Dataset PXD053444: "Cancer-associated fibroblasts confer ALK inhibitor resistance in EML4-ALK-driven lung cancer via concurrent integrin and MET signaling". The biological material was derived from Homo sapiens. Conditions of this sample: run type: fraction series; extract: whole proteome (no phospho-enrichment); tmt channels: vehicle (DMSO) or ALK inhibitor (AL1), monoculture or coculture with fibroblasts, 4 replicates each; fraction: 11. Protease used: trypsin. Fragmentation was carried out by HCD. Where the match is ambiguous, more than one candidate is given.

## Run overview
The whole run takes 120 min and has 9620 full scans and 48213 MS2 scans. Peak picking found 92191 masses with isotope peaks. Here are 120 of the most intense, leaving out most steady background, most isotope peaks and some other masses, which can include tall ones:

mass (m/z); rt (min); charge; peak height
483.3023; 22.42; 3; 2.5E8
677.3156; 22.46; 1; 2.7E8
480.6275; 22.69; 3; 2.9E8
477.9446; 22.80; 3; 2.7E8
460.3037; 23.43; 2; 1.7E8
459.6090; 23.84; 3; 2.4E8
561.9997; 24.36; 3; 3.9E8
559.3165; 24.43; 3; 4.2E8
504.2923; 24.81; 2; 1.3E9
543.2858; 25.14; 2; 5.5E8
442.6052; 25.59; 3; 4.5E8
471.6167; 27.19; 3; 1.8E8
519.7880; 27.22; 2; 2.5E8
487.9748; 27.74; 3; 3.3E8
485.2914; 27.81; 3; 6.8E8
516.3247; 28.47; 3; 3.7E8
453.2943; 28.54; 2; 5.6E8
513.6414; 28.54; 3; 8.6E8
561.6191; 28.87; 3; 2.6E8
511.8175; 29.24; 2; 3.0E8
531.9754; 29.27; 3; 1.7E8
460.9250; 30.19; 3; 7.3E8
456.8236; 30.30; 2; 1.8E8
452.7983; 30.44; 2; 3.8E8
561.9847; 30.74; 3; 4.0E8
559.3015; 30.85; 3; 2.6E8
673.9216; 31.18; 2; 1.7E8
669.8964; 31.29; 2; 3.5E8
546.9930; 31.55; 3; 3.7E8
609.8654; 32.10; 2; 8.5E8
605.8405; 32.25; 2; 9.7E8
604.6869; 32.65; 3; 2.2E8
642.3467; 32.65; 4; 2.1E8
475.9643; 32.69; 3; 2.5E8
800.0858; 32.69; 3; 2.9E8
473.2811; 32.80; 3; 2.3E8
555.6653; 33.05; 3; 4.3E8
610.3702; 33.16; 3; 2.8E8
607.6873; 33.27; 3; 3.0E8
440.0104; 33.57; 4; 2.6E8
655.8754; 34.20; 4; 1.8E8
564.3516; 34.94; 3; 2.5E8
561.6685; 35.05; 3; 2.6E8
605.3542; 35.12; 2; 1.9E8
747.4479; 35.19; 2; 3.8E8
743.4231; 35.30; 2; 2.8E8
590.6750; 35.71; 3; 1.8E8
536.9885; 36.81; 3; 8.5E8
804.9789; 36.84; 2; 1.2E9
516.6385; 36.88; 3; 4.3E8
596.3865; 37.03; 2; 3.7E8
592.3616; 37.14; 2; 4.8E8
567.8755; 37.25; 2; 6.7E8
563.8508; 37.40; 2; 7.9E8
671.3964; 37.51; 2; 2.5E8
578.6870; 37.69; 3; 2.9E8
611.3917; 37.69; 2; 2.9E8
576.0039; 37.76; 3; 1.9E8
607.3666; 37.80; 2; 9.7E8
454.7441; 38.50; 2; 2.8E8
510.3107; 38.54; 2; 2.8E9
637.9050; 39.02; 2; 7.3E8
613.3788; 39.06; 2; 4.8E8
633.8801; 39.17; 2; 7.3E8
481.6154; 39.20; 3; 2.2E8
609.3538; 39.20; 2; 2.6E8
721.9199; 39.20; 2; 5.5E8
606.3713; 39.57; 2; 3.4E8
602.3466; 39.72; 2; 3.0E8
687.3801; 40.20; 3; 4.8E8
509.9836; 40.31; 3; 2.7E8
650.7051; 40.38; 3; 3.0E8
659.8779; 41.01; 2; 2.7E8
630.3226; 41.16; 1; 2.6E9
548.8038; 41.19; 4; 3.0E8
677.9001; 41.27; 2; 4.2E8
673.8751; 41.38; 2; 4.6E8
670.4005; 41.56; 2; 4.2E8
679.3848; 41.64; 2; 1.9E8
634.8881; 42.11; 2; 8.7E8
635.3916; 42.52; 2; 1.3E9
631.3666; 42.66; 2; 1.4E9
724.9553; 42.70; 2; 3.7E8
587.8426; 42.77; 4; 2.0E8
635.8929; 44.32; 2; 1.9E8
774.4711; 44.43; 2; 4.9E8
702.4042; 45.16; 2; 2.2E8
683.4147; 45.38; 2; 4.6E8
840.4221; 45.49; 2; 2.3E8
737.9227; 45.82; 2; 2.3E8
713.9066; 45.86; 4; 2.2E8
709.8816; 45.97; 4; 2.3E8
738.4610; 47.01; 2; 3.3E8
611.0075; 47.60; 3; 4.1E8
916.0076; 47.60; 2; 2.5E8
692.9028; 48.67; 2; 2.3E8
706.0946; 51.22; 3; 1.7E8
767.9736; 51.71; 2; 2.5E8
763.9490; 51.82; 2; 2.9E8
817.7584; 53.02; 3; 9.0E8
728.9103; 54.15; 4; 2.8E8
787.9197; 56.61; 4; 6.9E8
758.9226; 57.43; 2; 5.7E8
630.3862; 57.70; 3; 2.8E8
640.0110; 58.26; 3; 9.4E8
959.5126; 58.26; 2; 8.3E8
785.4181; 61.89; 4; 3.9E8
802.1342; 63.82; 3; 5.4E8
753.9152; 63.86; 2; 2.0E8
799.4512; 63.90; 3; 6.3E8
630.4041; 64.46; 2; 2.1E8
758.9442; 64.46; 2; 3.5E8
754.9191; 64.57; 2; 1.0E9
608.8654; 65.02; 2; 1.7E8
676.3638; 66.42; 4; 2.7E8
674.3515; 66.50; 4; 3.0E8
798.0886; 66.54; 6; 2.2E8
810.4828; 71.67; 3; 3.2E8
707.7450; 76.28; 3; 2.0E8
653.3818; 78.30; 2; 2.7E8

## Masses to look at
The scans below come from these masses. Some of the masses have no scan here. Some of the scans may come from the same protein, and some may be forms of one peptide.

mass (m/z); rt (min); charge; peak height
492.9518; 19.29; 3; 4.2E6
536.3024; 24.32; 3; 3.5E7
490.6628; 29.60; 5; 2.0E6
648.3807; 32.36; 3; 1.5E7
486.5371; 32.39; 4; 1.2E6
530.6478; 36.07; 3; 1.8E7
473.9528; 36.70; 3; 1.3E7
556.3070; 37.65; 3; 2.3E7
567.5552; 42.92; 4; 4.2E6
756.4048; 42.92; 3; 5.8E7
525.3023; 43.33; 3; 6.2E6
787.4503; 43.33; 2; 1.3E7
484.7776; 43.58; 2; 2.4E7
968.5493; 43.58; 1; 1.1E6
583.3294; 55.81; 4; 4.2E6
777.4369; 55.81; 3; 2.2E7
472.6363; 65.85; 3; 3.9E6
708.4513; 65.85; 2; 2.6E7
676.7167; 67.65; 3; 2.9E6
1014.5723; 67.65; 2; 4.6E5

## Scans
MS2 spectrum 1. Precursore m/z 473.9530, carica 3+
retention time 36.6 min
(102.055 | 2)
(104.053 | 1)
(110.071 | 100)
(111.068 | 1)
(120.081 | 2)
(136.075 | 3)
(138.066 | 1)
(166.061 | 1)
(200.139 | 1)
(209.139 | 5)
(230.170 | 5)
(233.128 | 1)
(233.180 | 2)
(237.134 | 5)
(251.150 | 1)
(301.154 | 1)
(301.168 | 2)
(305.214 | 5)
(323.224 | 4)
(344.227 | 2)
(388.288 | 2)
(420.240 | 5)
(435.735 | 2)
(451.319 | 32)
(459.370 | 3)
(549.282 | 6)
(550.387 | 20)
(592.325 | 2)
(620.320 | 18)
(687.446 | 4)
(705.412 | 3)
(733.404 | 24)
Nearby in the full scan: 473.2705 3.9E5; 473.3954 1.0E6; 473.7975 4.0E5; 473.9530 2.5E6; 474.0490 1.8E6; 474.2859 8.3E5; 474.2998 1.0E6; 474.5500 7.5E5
Assigned peaks:
110.071,Imm-H
451.319,y(1)
733.404,b(4)
550.387,y(2)
620.320,b(3)
549.282,b(2)
209.139,internal-HV-CO
420.240,b(1)
305.214,cleaved tag
237.134,internal-HV
687.446,y(3)
705.412,a(4)
344.227,y(3)²⁺
592.325,a(3)
435.735,b(5)²⁺
102.055,Imm-E
251.150,internal-LH
Sequence: (+304.21)-DEALHVK(+304.21)
How sure: 99%
From: Microtubule-associated protein 1A (MAP1A, P78559)

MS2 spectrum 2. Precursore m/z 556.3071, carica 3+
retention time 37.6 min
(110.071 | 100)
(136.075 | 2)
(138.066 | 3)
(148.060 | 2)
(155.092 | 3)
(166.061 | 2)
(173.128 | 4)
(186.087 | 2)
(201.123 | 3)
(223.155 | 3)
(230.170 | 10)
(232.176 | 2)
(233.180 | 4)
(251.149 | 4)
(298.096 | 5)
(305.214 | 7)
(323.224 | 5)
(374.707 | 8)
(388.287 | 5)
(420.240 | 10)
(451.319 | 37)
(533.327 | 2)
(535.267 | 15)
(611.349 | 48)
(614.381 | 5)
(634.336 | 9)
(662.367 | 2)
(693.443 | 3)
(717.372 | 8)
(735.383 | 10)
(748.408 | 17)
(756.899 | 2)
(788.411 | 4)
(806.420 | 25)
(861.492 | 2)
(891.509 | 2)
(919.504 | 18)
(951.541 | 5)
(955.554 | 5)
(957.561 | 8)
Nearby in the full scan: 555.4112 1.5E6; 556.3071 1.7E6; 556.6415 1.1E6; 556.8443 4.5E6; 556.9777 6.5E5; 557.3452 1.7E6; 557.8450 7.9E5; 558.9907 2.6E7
Assigned peaks:
110.071,Imm-H
611.349,y(2)
451.319,y(1)
806.420,b(5)
919.504,b(6)
748.408,y(3)
535.267,b(2)
735.383,b(4)
420.240,b(1)
634.336,b(3)
717.372,b(4)-H2O
374.707,y(3)²⁺
305.214,cleaved tag
298.096,internal-HC(+57.02)
173.128,internal-VT-CO
251.149,internal-LH
788.411,b(5)-H2O
201.123,internal-VT
223.155,internal-LH-CO
891.509,a(6)
861.492,y(4)
Sequence: (+304.21)-DDVTALHC(+57.02)K(+304.21)
How sure: 99%
From: Signal recognition particle subunit SRP72 (SRP72, O76094)

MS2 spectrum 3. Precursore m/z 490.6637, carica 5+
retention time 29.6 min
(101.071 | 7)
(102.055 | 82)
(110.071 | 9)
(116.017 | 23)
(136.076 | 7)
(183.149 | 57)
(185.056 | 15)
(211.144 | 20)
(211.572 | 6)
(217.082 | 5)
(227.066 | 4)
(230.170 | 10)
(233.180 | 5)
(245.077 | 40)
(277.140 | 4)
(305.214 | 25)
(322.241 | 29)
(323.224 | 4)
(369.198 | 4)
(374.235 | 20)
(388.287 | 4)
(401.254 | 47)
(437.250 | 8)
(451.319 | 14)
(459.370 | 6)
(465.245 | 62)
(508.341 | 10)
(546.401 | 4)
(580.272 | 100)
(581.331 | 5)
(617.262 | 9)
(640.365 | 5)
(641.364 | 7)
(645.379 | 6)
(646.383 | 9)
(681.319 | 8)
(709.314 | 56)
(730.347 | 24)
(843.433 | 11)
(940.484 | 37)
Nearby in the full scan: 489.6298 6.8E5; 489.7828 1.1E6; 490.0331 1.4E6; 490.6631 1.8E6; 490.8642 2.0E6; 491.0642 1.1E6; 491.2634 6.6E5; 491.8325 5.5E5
Assigned peaks:
580.272,b(2)
102.055,Imm-E
465.245,b(1)
709.314,b(3)
401.254,y(4)²⁺
305.214,cleaved tag
451.319,y(1)
508.341,y(2)
110.071,Imm-H
437.250,a(1)
681.319,a(3)
Sequence: (+304.21)-C(+57.02)DEPILSNRSGDHRGK(+304.21)
How sure: 90%
From: Phosphatidylethanolamine-binding protein 1 (PEBP1, P30086)

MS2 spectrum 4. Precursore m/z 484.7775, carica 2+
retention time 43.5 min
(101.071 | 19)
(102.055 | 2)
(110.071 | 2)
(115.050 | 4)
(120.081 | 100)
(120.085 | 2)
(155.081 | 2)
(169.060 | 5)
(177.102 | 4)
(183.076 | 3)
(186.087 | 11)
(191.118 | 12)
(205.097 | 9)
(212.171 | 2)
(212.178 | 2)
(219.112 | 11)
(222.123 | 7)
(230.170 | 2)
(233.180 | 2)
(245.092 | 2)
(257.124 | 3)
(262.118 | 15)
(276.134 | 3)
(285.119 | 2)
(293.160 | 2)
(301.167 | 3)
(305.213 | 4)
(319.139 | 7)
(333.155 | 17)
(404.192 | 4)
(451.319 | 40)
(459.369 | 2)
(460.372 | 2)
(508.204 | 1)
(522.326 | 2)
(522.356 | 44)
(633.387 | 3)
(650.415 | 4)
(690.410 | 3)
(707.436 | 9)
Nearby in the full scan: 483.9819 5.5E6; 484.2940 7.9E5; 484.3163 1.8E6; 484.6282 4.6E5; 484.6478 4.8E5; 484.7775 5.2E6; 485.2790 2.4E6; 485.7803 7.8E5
Assigned peaks:
120.081,Imm-F
522.356,y(2)
451.319,y(1)
101.071,Imm-Q
262.118,b(3)
186.087,internal-GQ
205.097,b(2)
707.436,y(4)
319.139,b(4)
115.050,internal-GG
650.415,y(3)
177.102,a(2)
305.213,cleaved tag
257.124,internal-GQA
690.410,y(4)-NH3
633.387,y(3)-NH3
Sequence: FGGGQAK(+304.21)
How sure: 98%
From: Methionine--tRNA ligase, cytoplasmic (MARS1, P56192)

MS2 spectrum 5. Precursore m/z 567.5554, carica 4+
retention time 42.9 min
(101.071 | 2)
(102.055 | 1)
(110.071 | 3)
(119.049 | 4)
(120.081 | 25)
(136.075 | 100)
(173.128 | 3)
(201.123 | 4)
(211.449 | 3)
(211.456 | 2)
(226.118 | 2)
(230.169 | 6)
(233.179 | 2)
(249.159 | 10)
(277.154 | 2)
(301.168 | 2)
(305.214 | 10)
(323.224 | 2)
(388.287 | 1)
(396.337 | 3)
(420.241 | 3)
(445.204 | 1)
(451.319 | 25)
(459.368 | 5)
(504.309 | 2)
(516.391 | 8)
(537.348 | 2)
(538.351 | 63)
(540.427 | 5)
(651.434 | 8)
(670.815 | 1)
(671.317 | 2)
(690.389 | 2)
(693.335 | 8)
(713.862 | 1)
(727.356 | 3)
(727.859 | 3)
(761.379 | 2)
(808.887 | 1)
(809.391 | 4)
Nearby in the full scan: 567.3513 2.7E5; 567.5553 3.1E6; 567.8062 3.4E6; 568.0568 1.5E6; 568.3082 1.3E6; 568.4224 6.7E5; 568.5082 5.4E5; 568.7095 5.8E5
Assigned peaks:
136.075,Imm-Y
538.351,y(2)
451.319,y(1)
305.214,cleaved tag
249.159,internal-IY-CO
693.335,b(4)
651.434,y(3)
201.123,internal-SI
420.241,b(1)
727.859,b(11)²⁺+i
727.356,b(11)²⁺
173.128,internal-SI-CO
277.154,internal-IY
671.317,b(10)²⁺+i
102.055,Imm-E
808.887,b(12)²⁺
670.815,b(10)²⁺
Sequence: (+304.21)-DTGDTRESSSIYISK(+304.21)
How sure: 99%
From: UDP-glucose 6-dehydrogenase (UGDH, O60701)

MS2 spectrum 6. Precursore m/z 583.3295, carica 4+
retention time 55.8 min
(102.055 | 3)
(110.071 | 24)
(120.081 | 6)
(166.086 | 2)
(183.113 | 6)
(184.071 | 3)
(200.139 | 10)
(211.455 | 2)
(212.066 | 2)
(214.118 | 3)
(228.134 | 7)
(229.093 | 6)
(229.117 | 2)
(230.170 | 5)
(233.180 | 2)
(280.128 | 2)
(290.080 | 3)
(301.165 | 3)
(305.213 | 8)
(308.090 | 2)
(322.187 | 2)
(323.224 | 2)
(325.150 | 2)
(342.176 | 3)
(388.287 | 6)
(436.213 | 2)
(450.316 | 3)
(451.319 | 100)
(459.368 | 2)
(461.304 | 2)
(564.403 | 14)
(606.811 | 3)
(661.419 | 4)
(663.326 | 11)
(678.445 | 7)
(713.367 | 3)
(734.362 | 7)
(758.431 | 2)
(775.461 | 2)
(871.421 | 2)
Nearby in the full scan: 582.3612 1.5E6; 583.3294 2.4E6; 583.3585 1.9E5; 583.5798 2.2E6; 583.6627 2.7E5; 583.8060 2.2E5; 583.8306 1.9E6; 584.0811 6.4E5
Assigned peaks:
451.319,y(1)
110.071,Imm-H
564.403,y(2)
663.326,b(3)
200.139,internal-NL-CO
305.213,cleaved tag
734.362,b(4)
678.445,y(3)
228.134,internal-NL
229.093,internal-NN
661.419,y(3)-NH3
606.811,b(8)²⁺
713.367,b(10)²⁺
102.055,Imm-E
342.176,internal-NLN
214.118,internal-VN
871.421,b(5)
775.461,y(4)-NH3
229.117,internal-VE
436.213,b(5)²⁺
322.187,internal-AHL
Sequence: (+304.21)-ENDAHLVEVNLNNIK(+304.21)
How sure: 99%
From: Tropomodulin-3 (TMOD3, Q9NYL9)

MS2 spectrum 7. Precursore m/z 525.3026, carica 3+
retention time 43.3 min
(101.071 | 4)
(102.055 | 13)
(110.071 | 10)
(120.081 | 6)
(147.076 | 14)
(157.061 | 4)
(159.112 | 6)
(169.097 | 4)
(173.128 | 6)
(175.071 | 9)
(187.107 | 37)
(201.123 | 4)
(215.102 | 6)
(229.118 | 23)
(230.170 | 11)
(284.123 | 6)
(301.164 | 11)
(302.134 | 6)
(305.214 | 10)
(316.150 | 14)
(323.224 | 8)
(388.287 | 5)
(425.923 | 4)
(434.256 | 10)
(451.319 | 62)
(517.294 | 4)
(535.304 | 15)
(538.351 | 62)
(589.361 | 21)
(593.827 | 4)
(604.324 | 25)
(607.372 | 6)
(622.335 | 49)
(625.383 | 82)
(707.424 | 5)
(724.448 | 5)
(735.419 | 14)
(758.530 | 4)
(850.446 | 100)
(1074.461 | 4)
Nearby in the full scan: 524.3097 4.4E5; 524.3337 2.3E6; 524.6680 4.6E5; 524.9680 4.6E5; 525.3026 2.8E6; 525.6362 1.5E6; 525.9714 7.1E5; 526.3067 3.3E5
Assigned peaks:
850.446,b(5)
625.383,y(3)
451.319,y(1)
538.351,y(2)
622.335,b(3)
187.107,internal-VS
604.324,b(3)-H2O
229.118,internal-LD
535.304,b(2)
735.419,b(4)
316.150,internal-SLD
147.076,internal-SS-CO
102.055,Imm-E
434.256,b(1)
305.214,cleaved tag
175.071,internal-SS
607.372,y(3)-H2O
215.102,internal-DV
159.112,internal-VS-CO
302.134,internal-DVS
173.128,internal-SL-CO
284.123,internal-DVS-H2O
724.448,y(4)
707.424,y(4)-NH3
157.061,internal-SS-H2O
517.294,b(2)-H2O
201.123,internal-SL
169.097,internal-VS-H2O
Sequence: (+304.21)-ETSLDVSSK(+304.21)
How sure: 99%
From: Microtubule-associated protein 1A (MAP1A, P78559)

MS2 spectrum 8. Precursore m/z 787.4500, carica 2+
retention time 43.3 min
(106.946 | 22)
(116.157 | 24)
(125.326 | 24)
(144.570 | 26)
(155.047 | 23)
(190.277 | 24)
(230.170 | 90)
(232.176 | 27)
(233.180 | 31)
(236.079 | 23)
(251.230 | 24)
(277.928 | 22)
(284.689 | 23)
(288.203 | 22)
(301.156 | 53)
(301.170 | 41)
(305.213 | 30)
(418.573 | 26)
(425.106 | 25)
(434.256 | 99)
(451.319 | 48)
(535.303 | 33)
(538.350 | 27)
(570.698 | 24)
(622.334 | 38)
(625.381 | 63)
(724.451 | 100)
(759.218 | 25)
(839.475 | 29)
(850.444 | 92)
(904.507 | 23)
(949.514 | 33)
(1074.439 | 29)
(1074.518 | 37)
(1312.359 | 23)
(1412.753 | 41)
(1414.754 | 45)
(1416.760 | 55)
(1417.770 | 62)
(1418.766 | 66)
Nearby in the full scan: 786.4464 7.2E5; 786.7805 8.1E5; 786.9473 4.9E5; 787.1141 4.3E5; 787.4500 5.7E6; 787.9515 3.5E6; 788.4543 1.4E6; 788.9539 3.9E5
The same neutral mass as scan 7, at another charge and at about the same time. Recurring here: scan 7's b(1), b(2), b(3), b(5), y(1), y(2), y(3) and y(4).
Assigned peaks:
724.451,y(4)
434.256,b(1)
850.444,b(5)
625.381,y(3)
451.319,y(1)
622.334,b(3)
535.303,b(2)
949.514,b(6)
305.213,cleaved tag
839.475,y(5)
538.350,y(2)
Sequence: (+304.21)-ETSLDVSSK(+304.21)
How sure: 99%
From: Microtubule-associated protein 1A (MAP1A, P78559)

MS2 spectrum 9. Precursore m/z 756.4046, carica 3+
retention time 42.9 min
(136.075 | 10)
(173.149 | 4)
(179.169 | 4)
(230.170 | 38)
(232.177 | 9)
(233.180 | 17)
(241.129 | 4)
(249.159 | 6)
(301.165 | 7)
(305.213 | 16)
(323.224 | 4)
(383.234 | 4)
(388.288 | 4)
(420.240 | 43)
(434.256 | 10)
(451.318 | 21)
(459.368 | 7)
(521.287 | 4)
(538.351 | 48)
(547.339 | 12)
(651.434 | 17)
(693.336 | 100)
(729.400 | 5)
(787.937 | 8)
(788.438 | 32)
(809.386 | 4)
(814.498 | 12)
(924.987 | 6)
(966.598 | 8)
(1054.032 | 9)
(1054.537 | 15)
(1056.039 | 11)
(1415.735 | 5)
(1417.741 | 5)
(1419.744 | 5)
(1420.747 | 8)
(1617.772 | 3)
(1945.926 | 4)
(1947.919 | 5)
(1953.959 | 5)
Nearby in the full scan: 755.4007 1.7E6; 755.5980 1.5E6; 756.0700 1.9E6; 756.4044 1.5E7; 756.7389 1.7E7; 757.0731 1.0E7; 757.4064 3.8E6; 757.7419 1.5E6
The same neutral mass as scan 5, at another charge and at about the same time. Recurring here: that scan's b(1), b(4), y(1), y(2) and y(3).
Assigned peaks:
693.336,b(4)
538.351,y(2)
420.240,b(1)
451.318,y(1)
651.434,y(3)
305.213,cleaved tag
814.498,y(4)
136.075,Imm-Y
787.937,y(11)²⁺
521.287,b(2)
Sequence: (+304.21)-DTGDTRESSSIYISK(+304.21)
How sure: 99%
From: UDP-glucose 6-dehydrogenase (UGDH, O60701)

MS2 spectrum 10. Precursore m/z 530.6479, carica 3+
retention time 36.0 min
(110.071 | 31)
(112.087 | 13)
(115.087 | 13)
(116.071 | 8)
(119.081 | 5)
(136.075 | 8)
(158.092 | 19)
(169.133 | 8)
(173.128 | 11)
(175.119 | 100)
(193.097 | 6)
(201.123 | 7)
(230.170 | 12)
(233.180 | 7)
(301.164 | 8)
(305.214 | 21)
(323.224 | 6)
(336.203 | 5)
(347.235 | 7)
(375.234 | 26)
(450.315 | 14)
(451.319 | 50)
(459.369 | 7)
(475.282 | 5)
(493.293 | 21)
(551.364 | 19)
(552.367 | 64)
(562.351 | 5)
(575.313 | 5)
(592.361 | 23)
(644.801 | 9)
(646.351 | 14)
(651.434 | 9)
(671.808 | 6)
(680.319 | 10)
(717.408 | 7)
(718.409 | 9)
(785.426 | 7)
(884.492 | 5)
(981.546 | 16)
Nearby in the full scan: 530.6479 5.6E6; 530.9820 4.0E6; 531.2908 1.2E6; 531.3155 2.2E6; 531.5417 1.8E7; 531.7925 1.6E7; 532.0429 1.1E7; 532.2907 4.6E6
Assigned peaks:
175.119,y(1)
375.234,y(3)
592.361,b(3)
493.293,b(2)
305.214,cleaved tag
158.092,y(1)-NH3
981.546,y(9)-NH3
646.351,y(6)
112.087,Imm-R-NH3
785.426,y(7)-NH3
475.282,b(2)-H2O
884.492,y(8)-NH3
575.313,y(5)
Sequence: (+304.21)-STVPVRAAESIR
How sure: 99%
From: UDP-glucose 6-dehydrogenase (UGDH, O60701)

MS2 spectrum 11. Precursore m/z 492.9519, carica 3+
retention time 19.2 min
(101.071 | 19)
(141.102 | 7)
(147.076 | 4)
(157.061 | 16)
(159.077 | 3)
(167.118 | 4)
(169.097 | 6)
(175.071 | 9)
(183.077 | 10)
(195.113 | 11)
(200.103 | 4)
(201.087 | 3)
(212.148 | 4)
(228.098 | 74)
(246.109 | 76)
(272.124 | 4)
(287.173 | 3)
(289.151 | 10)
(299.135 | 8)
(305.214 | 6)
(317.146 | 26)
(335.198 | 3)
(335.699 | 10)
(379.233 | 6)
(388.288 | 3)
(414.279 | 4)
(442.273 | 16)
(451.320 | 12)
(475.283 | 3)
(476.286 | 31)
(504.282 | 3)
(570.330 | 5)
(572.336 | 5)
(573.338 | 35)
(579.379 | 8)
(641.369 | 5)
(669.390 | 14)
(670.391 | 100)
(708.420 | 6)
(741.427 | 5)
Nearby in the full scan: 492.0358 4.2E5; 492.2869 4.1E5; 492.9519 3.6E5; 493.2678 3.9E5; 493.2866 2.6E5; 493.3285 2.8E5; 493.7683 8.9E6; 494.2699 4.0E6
Assigned peaks:
101.071,Imm-Q
442.273,b(1)
451.320,y(1)
579.379,y(2)
708.420,y(3)
305.214,cleaved tag
570.330,b(2)
641.369,b(3)
414.279,a(1)
Sequence: (+304.21)-HQAQEQK(+304.21)
How sure: 90%
From: Microtubule-associated protein 1A (MAP1A, P78559)

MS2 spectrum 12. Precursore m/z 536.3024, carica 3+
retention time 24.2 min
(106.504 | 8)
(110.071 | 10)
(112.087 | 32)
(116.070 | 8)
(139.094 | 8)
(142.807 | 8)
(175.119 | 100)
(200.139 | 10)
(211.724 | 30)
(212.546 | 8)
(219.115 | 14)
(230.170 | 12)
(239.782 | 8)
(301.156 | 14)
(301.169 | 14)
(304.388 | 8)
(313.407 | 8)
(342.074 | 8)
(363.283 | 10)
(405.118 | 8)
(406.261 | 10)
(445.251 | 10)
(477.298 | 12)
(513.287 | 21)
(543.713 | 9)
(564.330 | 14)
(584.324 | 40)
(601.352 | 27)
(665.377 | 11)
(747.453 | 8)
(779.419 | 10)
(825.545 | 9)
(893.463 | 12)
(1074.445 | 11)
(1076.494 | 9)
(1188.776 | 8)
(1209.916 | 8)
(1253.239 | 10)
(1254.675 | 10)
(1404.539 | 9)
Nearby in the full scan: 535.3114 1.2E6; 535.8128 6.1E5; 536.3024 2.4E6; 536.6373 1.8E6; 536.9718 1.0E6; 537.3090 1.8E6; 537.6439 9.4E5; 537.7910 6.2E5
Assigned peaks:
175.119,y(1)
584.324,y(5)-NH3
112.087,Imm-R-NH3
601.352,y(5)
513.287,y(4)-NH3
564.330,b(3)
477.298,b(2)
893.463,b(6)
665.377,b(4)
779.419,b(5)
406.261,b(1)
Sequence: (+304.21)-TASTNNIAQARR
How sure: 99%
From: Guanine nucleotide-binding protein G(I)/G(S)/G(O) subunit gamma-12 (GNG12, Q9UBI6)

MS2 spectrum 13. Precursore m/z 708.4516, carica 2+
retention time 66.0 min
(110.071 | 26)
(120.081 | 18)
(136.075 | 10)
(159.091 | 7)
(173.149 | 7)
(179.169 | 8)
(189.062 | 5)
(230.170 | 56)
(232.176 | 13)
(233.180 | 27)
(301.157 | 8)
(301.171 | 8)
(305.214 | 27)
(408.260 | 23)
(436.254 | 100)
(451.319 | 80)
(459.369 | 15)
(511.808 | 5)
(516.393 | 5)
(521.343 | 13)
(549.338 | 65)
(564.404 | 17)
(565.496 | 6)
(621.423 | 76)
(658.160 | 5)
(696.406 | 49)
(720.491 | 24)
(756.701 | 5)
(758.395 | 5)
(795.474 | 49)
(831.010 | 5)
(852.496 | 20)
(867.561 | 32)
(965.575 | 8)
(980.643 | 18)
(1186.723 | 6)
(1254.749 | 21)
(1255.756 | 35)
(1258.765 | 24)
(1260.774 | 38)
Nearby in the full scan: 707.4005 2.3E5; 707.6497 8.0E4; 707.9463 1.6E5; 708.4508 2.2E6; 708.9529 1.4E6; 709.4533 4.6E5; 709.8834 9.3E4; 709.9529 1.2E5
Assigned peaks:
436.254,b(1)
451.319,y(1)
621.423,y(3)
549.338,b(2)
795.474,b(4)
696.406,b(3)
867.561,y(5)
305.214,cleaved tag
720.491,y(4)
408.260,a(1)
852.496,b(5)
120.081,Imm-F
980.643,y(6)
564.404,y(2)
521.343,a(2)
965.575,b(6)
Sequence: (+304.21)-MIFVGIK(+304.21)
How sure: 99%
From: Cytochrome c (CYCS, P99999)

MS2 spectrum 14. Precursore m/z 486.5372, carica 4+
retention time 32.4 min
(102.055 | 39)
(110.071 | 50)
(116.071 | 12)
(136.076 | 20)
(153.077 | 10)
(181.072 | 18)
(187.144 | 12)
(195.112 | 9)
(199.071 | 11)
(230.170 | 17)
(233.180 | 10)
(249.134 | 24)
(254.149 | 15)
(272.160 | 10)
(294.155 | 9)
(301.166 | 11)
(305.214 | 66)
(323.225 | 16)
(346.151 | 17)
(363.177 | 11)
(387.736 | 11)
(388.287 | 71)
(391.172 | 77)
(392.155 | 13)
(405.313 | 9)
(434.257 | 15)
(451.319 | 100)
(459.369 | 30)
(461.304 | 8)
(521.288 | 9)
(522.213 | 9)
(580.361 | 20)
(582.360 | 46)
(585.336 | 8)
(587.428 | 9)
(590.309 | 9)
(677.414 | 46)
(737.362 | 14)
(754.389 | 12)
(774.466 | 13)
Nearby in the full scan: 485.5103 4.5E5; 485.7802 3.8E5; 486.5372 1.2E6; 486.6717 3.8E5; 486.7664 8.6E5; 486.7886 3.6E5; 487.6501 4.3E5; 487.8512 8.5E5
Assigned peaks:
451.319,y(1)
305.214,cleaved tag
677.414,y(3)
102.055,Imm-E
580.361,y(2)
434.257,b(1)
737.362,b(4)
774.466,y(4)
387.736,y(4)²⁺
521.288,b(2)
590.309,b(3)-H2O
585.336,b(5)²⁺
Sequence: (+304.21)-ESSEK(+304.21)PPEK(+304.21)
How sure: 99%
From: Microtubule-associated protein 1A (MAP1A, P78559)

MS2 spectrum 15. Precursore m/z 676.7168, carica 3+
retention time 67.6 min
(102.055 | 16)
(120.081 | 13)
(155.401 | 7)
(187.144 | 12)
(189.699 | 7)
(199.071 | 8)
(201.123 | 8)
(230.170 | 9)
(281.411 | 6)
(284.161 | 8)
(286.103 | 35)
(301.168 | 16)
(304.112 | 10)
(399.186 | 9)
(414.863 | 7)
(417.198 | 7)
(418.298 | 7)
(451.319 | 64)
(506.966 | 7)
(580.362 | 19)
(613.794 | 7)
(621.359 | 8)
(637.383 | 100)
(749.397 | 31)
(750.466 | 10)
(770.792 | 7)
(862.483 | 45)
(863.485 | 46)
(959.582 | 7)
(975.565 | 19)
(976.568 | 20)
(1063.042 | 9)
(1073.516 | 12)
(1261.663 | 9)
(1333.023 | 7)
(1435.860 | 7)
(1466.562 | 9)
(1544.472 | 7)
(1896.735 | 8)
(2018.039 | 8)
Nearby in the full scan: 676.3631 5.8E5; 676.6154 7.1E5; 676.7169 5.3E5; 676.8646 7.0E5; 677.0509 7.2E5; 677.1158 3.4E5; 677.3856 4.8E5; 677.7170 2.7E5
Assigned peaks:
637.383,y(3)
451.319,y(1)
863.485,b(5)+i
862.483,b(5)
286.103,internal-SDT-H2O
749.397,b(4)
976.568,b(6)+i
580.362,y(2)
975.565,b(6)
102.055,Imm-E
304.112,internal-SDT
750.466,y(4)
201.123,internal-LS
417.198,internal-LSDT
418.298,b(1)
Sequence: (+304.21)-ISDEILSDTIGEK(+304.21)
How sure: 99%
From: Transmembrane protein 184C (TMEM184C, Q9NVA4)

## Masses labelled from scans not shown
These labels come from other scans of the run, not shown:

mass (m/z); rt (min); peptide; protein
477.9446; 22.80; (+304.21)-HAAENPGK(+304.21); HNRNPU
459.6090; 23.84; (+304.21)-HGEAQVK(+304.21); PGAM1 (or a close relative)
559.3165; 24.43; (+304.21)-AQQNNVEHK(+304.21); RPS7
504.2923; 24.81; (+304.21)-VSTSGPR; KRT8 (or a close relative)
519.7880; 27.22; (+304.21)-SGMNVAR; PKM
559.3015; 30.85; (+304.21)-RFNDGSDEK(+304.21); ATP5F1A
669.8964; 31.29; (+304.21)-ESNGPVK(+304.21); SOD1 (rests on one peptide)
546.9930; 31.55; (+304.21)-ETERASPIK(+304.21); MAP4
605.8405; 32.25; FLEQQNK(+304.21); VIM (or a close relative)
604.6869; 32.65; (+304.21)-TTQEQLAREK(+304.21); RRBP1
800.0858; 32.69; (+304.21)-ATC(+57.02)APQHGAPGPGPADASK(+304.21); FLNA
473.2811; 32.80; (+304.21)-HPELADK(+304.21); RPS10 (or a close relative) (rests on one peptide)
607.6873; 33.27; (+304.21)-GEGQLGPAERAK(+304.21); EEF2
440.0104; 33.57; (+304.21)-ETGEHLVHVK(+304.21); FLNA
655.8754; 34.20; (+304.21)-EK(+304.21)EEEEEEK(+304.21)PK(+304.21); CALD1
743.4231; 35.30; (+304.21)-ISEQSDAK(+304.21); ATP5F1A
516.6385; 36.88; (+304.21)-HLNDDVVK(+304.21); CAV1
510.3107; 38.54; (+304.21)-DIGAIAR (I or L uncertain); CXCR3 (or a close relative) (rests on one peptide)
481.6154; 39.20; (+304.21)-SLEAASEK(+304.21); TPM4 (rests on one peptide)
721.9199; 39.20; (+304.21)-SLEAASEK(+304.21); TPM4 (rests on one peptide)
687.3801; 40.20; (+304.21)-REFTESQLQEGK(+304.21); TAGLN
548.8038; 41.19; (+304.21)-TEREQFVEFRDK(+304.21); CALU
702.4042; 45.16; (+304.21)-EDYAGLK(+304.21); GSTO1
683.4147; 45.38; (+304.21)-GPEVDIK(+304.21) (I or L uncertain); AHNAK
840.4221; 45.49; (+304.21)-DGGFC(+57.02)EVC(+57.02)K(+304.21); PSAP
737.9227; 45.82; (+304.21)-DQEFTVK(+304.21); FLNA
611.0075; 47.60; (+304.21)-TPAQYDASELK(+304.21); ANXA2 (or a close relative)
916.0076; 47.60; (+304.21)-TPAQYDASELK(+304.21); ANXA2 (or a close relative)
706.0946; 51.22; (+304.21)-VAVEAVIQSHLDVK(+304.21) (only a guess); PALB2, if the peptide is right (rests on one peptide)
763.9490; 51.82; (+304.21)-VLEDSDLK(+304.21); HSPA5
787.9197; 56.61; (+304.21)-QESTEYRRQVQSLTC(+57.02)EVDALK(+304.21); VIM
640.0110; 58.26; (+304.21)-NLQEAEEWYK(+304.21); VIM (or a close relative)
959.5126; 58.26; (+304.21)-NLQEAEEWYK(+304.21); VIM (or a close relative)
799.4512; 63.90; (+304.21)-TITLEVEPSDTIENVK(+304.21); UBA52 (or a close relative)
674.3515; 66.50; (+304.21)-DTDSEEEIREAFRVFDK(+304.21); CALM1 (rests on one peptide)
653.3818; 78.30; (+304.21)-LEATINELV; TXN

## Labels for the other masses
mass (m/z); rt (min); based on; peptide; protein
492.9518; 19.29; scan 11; (+304.21)-HQAQEQK(+304.21); MAP1A
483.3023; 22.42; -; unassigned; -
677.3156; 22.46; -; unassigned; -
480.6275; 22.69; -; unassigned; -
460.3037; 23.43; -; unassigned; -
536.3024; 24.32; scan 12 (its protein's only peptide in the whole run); (+304.21)-TASTNNIAQARR; GNG12 (rests on one peptide)
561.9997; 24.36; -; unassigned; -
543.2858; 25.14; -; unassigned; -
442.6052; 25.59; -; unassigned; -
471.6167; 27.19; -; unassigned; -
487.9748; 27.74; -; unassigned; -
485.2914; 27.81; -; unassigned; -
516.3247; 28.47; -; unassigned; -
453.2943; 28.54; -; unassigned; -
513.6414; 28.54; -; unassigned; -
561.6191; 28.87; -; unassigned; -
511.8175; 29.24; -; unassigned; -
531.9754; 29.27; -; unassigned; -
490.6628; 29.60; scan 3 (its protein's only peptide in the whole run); (+304.21)-C(+57.02)DEPILSNRSGDHRGK(+304.21); PEBP1 (rests on one peptide)
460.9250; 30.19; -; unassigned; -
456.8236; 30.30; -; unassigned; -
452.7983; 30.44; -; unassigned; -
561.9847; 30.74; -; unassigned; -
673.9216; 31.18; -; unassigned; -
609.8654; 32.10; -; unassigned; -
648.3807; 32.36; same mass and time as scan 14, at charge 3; (+304.21)-ESSEK(+304.21)PPEK(+304.21); MAP1A
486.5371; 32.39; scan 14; (+304.21)-ESSEK(+304.21)PPEK(+304.21); MAP1A
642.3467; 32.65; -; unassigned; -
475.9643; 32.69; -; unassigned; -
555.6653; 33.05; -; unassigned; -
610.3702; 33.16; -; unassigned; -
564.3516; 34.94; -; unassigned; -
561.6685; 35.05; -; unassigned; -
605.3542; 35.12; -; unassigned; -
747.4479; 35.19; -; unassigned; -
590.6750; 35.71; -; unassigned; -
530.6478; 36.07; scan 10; (+304.21)-STVPVRAAESIR; UGDH
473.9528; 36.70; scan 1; (+304.21)-DEALHVK(+304.21); MAP1A
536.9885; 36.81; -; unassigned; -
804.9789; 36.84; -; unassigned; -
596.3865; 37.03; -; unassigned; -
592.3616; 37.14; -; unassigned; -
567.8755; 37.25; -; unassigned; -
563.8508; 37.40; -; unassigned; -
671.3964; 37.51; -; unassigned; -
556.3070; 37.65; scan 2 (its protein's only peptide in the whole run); (+304.21)-DDVTALHC(+57.02)K(+304.21); SRP72 (rests on one peptide)
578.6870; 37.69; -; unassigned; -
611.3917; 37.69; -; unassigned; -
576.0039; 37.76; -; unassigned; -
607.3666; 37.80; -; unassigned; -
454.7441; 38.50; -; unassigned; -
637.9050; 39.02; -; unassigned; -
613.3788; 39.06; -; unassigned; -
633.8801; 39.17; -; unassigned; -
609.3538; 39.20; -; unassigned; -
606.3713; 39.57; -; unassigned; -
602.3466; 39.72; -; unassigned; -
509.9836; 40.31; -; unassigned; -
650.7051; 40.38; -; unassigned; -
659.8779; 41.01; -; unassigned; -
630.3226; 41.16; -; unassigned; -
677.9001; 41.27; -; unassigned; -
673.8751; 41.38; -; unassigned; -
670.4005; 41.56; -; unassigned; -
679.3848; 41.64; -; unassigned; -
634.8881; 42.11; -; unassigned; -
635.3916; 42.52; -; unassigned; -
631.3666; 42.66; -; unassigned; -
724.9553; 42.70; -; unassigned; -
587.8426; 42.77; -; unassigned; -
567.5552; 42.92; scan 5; (+304.21)-DTGDTRESSSIYISK(+304.21); UGDH
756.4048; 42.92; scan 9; (+304.21)-DTGDTRESSSIYISK(+304.21); UGDH
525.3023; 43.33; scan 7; (+304.21)-ETSLDVSSK(+304.21); MAP1A
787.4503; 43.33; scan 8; (+304.21)-ETSLDVSSK(+304.21); MAP1A
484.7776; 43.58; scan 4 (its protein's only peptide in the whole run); FGGGQAK(+304.21); MARS1 (rests on one peptide)
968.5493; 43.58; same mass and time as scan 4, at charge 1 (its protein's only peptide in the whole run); FGGGQAK(+304.21); MARS1 (rests on one peptide)
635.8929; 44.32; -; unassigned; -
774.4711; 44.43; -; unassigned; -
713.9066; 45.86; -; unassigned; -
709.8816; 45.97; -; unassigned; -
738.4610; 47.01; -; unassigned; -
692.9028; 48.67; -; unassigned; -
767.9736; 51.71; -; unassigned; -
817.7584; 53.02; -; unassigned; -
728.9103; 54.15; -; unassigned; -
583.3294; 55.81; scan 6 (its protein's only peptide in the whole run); (+304.21)-ENDAHLVEVNLNNIK(+304.21); TMOD3 (rests on one peptide)
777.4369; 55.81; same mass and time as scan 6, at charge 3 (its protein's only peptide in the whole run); (+304.21)-ENDAHLVEVNLNNIK(+304.21); TMOD3 (rests on one peptide)
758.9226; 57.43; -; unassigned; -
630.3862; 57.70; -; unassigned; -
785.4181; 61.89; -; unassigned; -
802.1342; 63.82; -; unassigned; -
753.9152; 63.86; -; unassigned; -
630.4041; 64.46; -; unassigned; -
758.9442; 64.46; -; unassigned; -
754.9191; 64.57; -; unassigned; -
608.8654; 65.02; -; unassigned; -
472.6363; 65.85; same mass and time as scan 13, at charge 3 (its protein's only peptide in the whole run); (+304.21)-MIFVGIK(+304.21); CYCS (rests on one peptide)
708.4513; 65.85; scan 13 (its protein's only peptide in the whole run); (+304.21)-MIFVGIK(+304.21); CYCS (rests on one peptide)
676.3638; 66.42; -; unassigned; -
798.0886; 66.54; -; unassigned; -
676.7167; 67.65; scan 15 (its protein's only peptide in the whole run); (+304.21)-ISDEILSDTIGEK(+304.21); TMEM184C (rests on one peptide)
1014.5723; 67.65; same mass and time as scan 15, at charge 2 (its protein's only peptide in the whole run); (+304.21)-ISDEILSDTIGEK(+304.21); TMEM184C (rests on one peptide)
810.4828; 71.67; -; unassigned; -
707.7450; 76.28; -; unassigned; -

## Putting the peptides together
- Scans 1, 7, 8, 11 and 14: 4 peptides of Microtubule-associated protein 1A (MAP1A, P78559). These scans cover residues 365-373, 1207-1215, 1391-1397 and 1534-1540 of its 2803 residues.
- Scans 5, 9 and 10: 2 peptides of UDP-glucose 6-dehydrogenase (UGDH, O60701). These scans cover residues 130-141 and 341-355 of its 494 residues.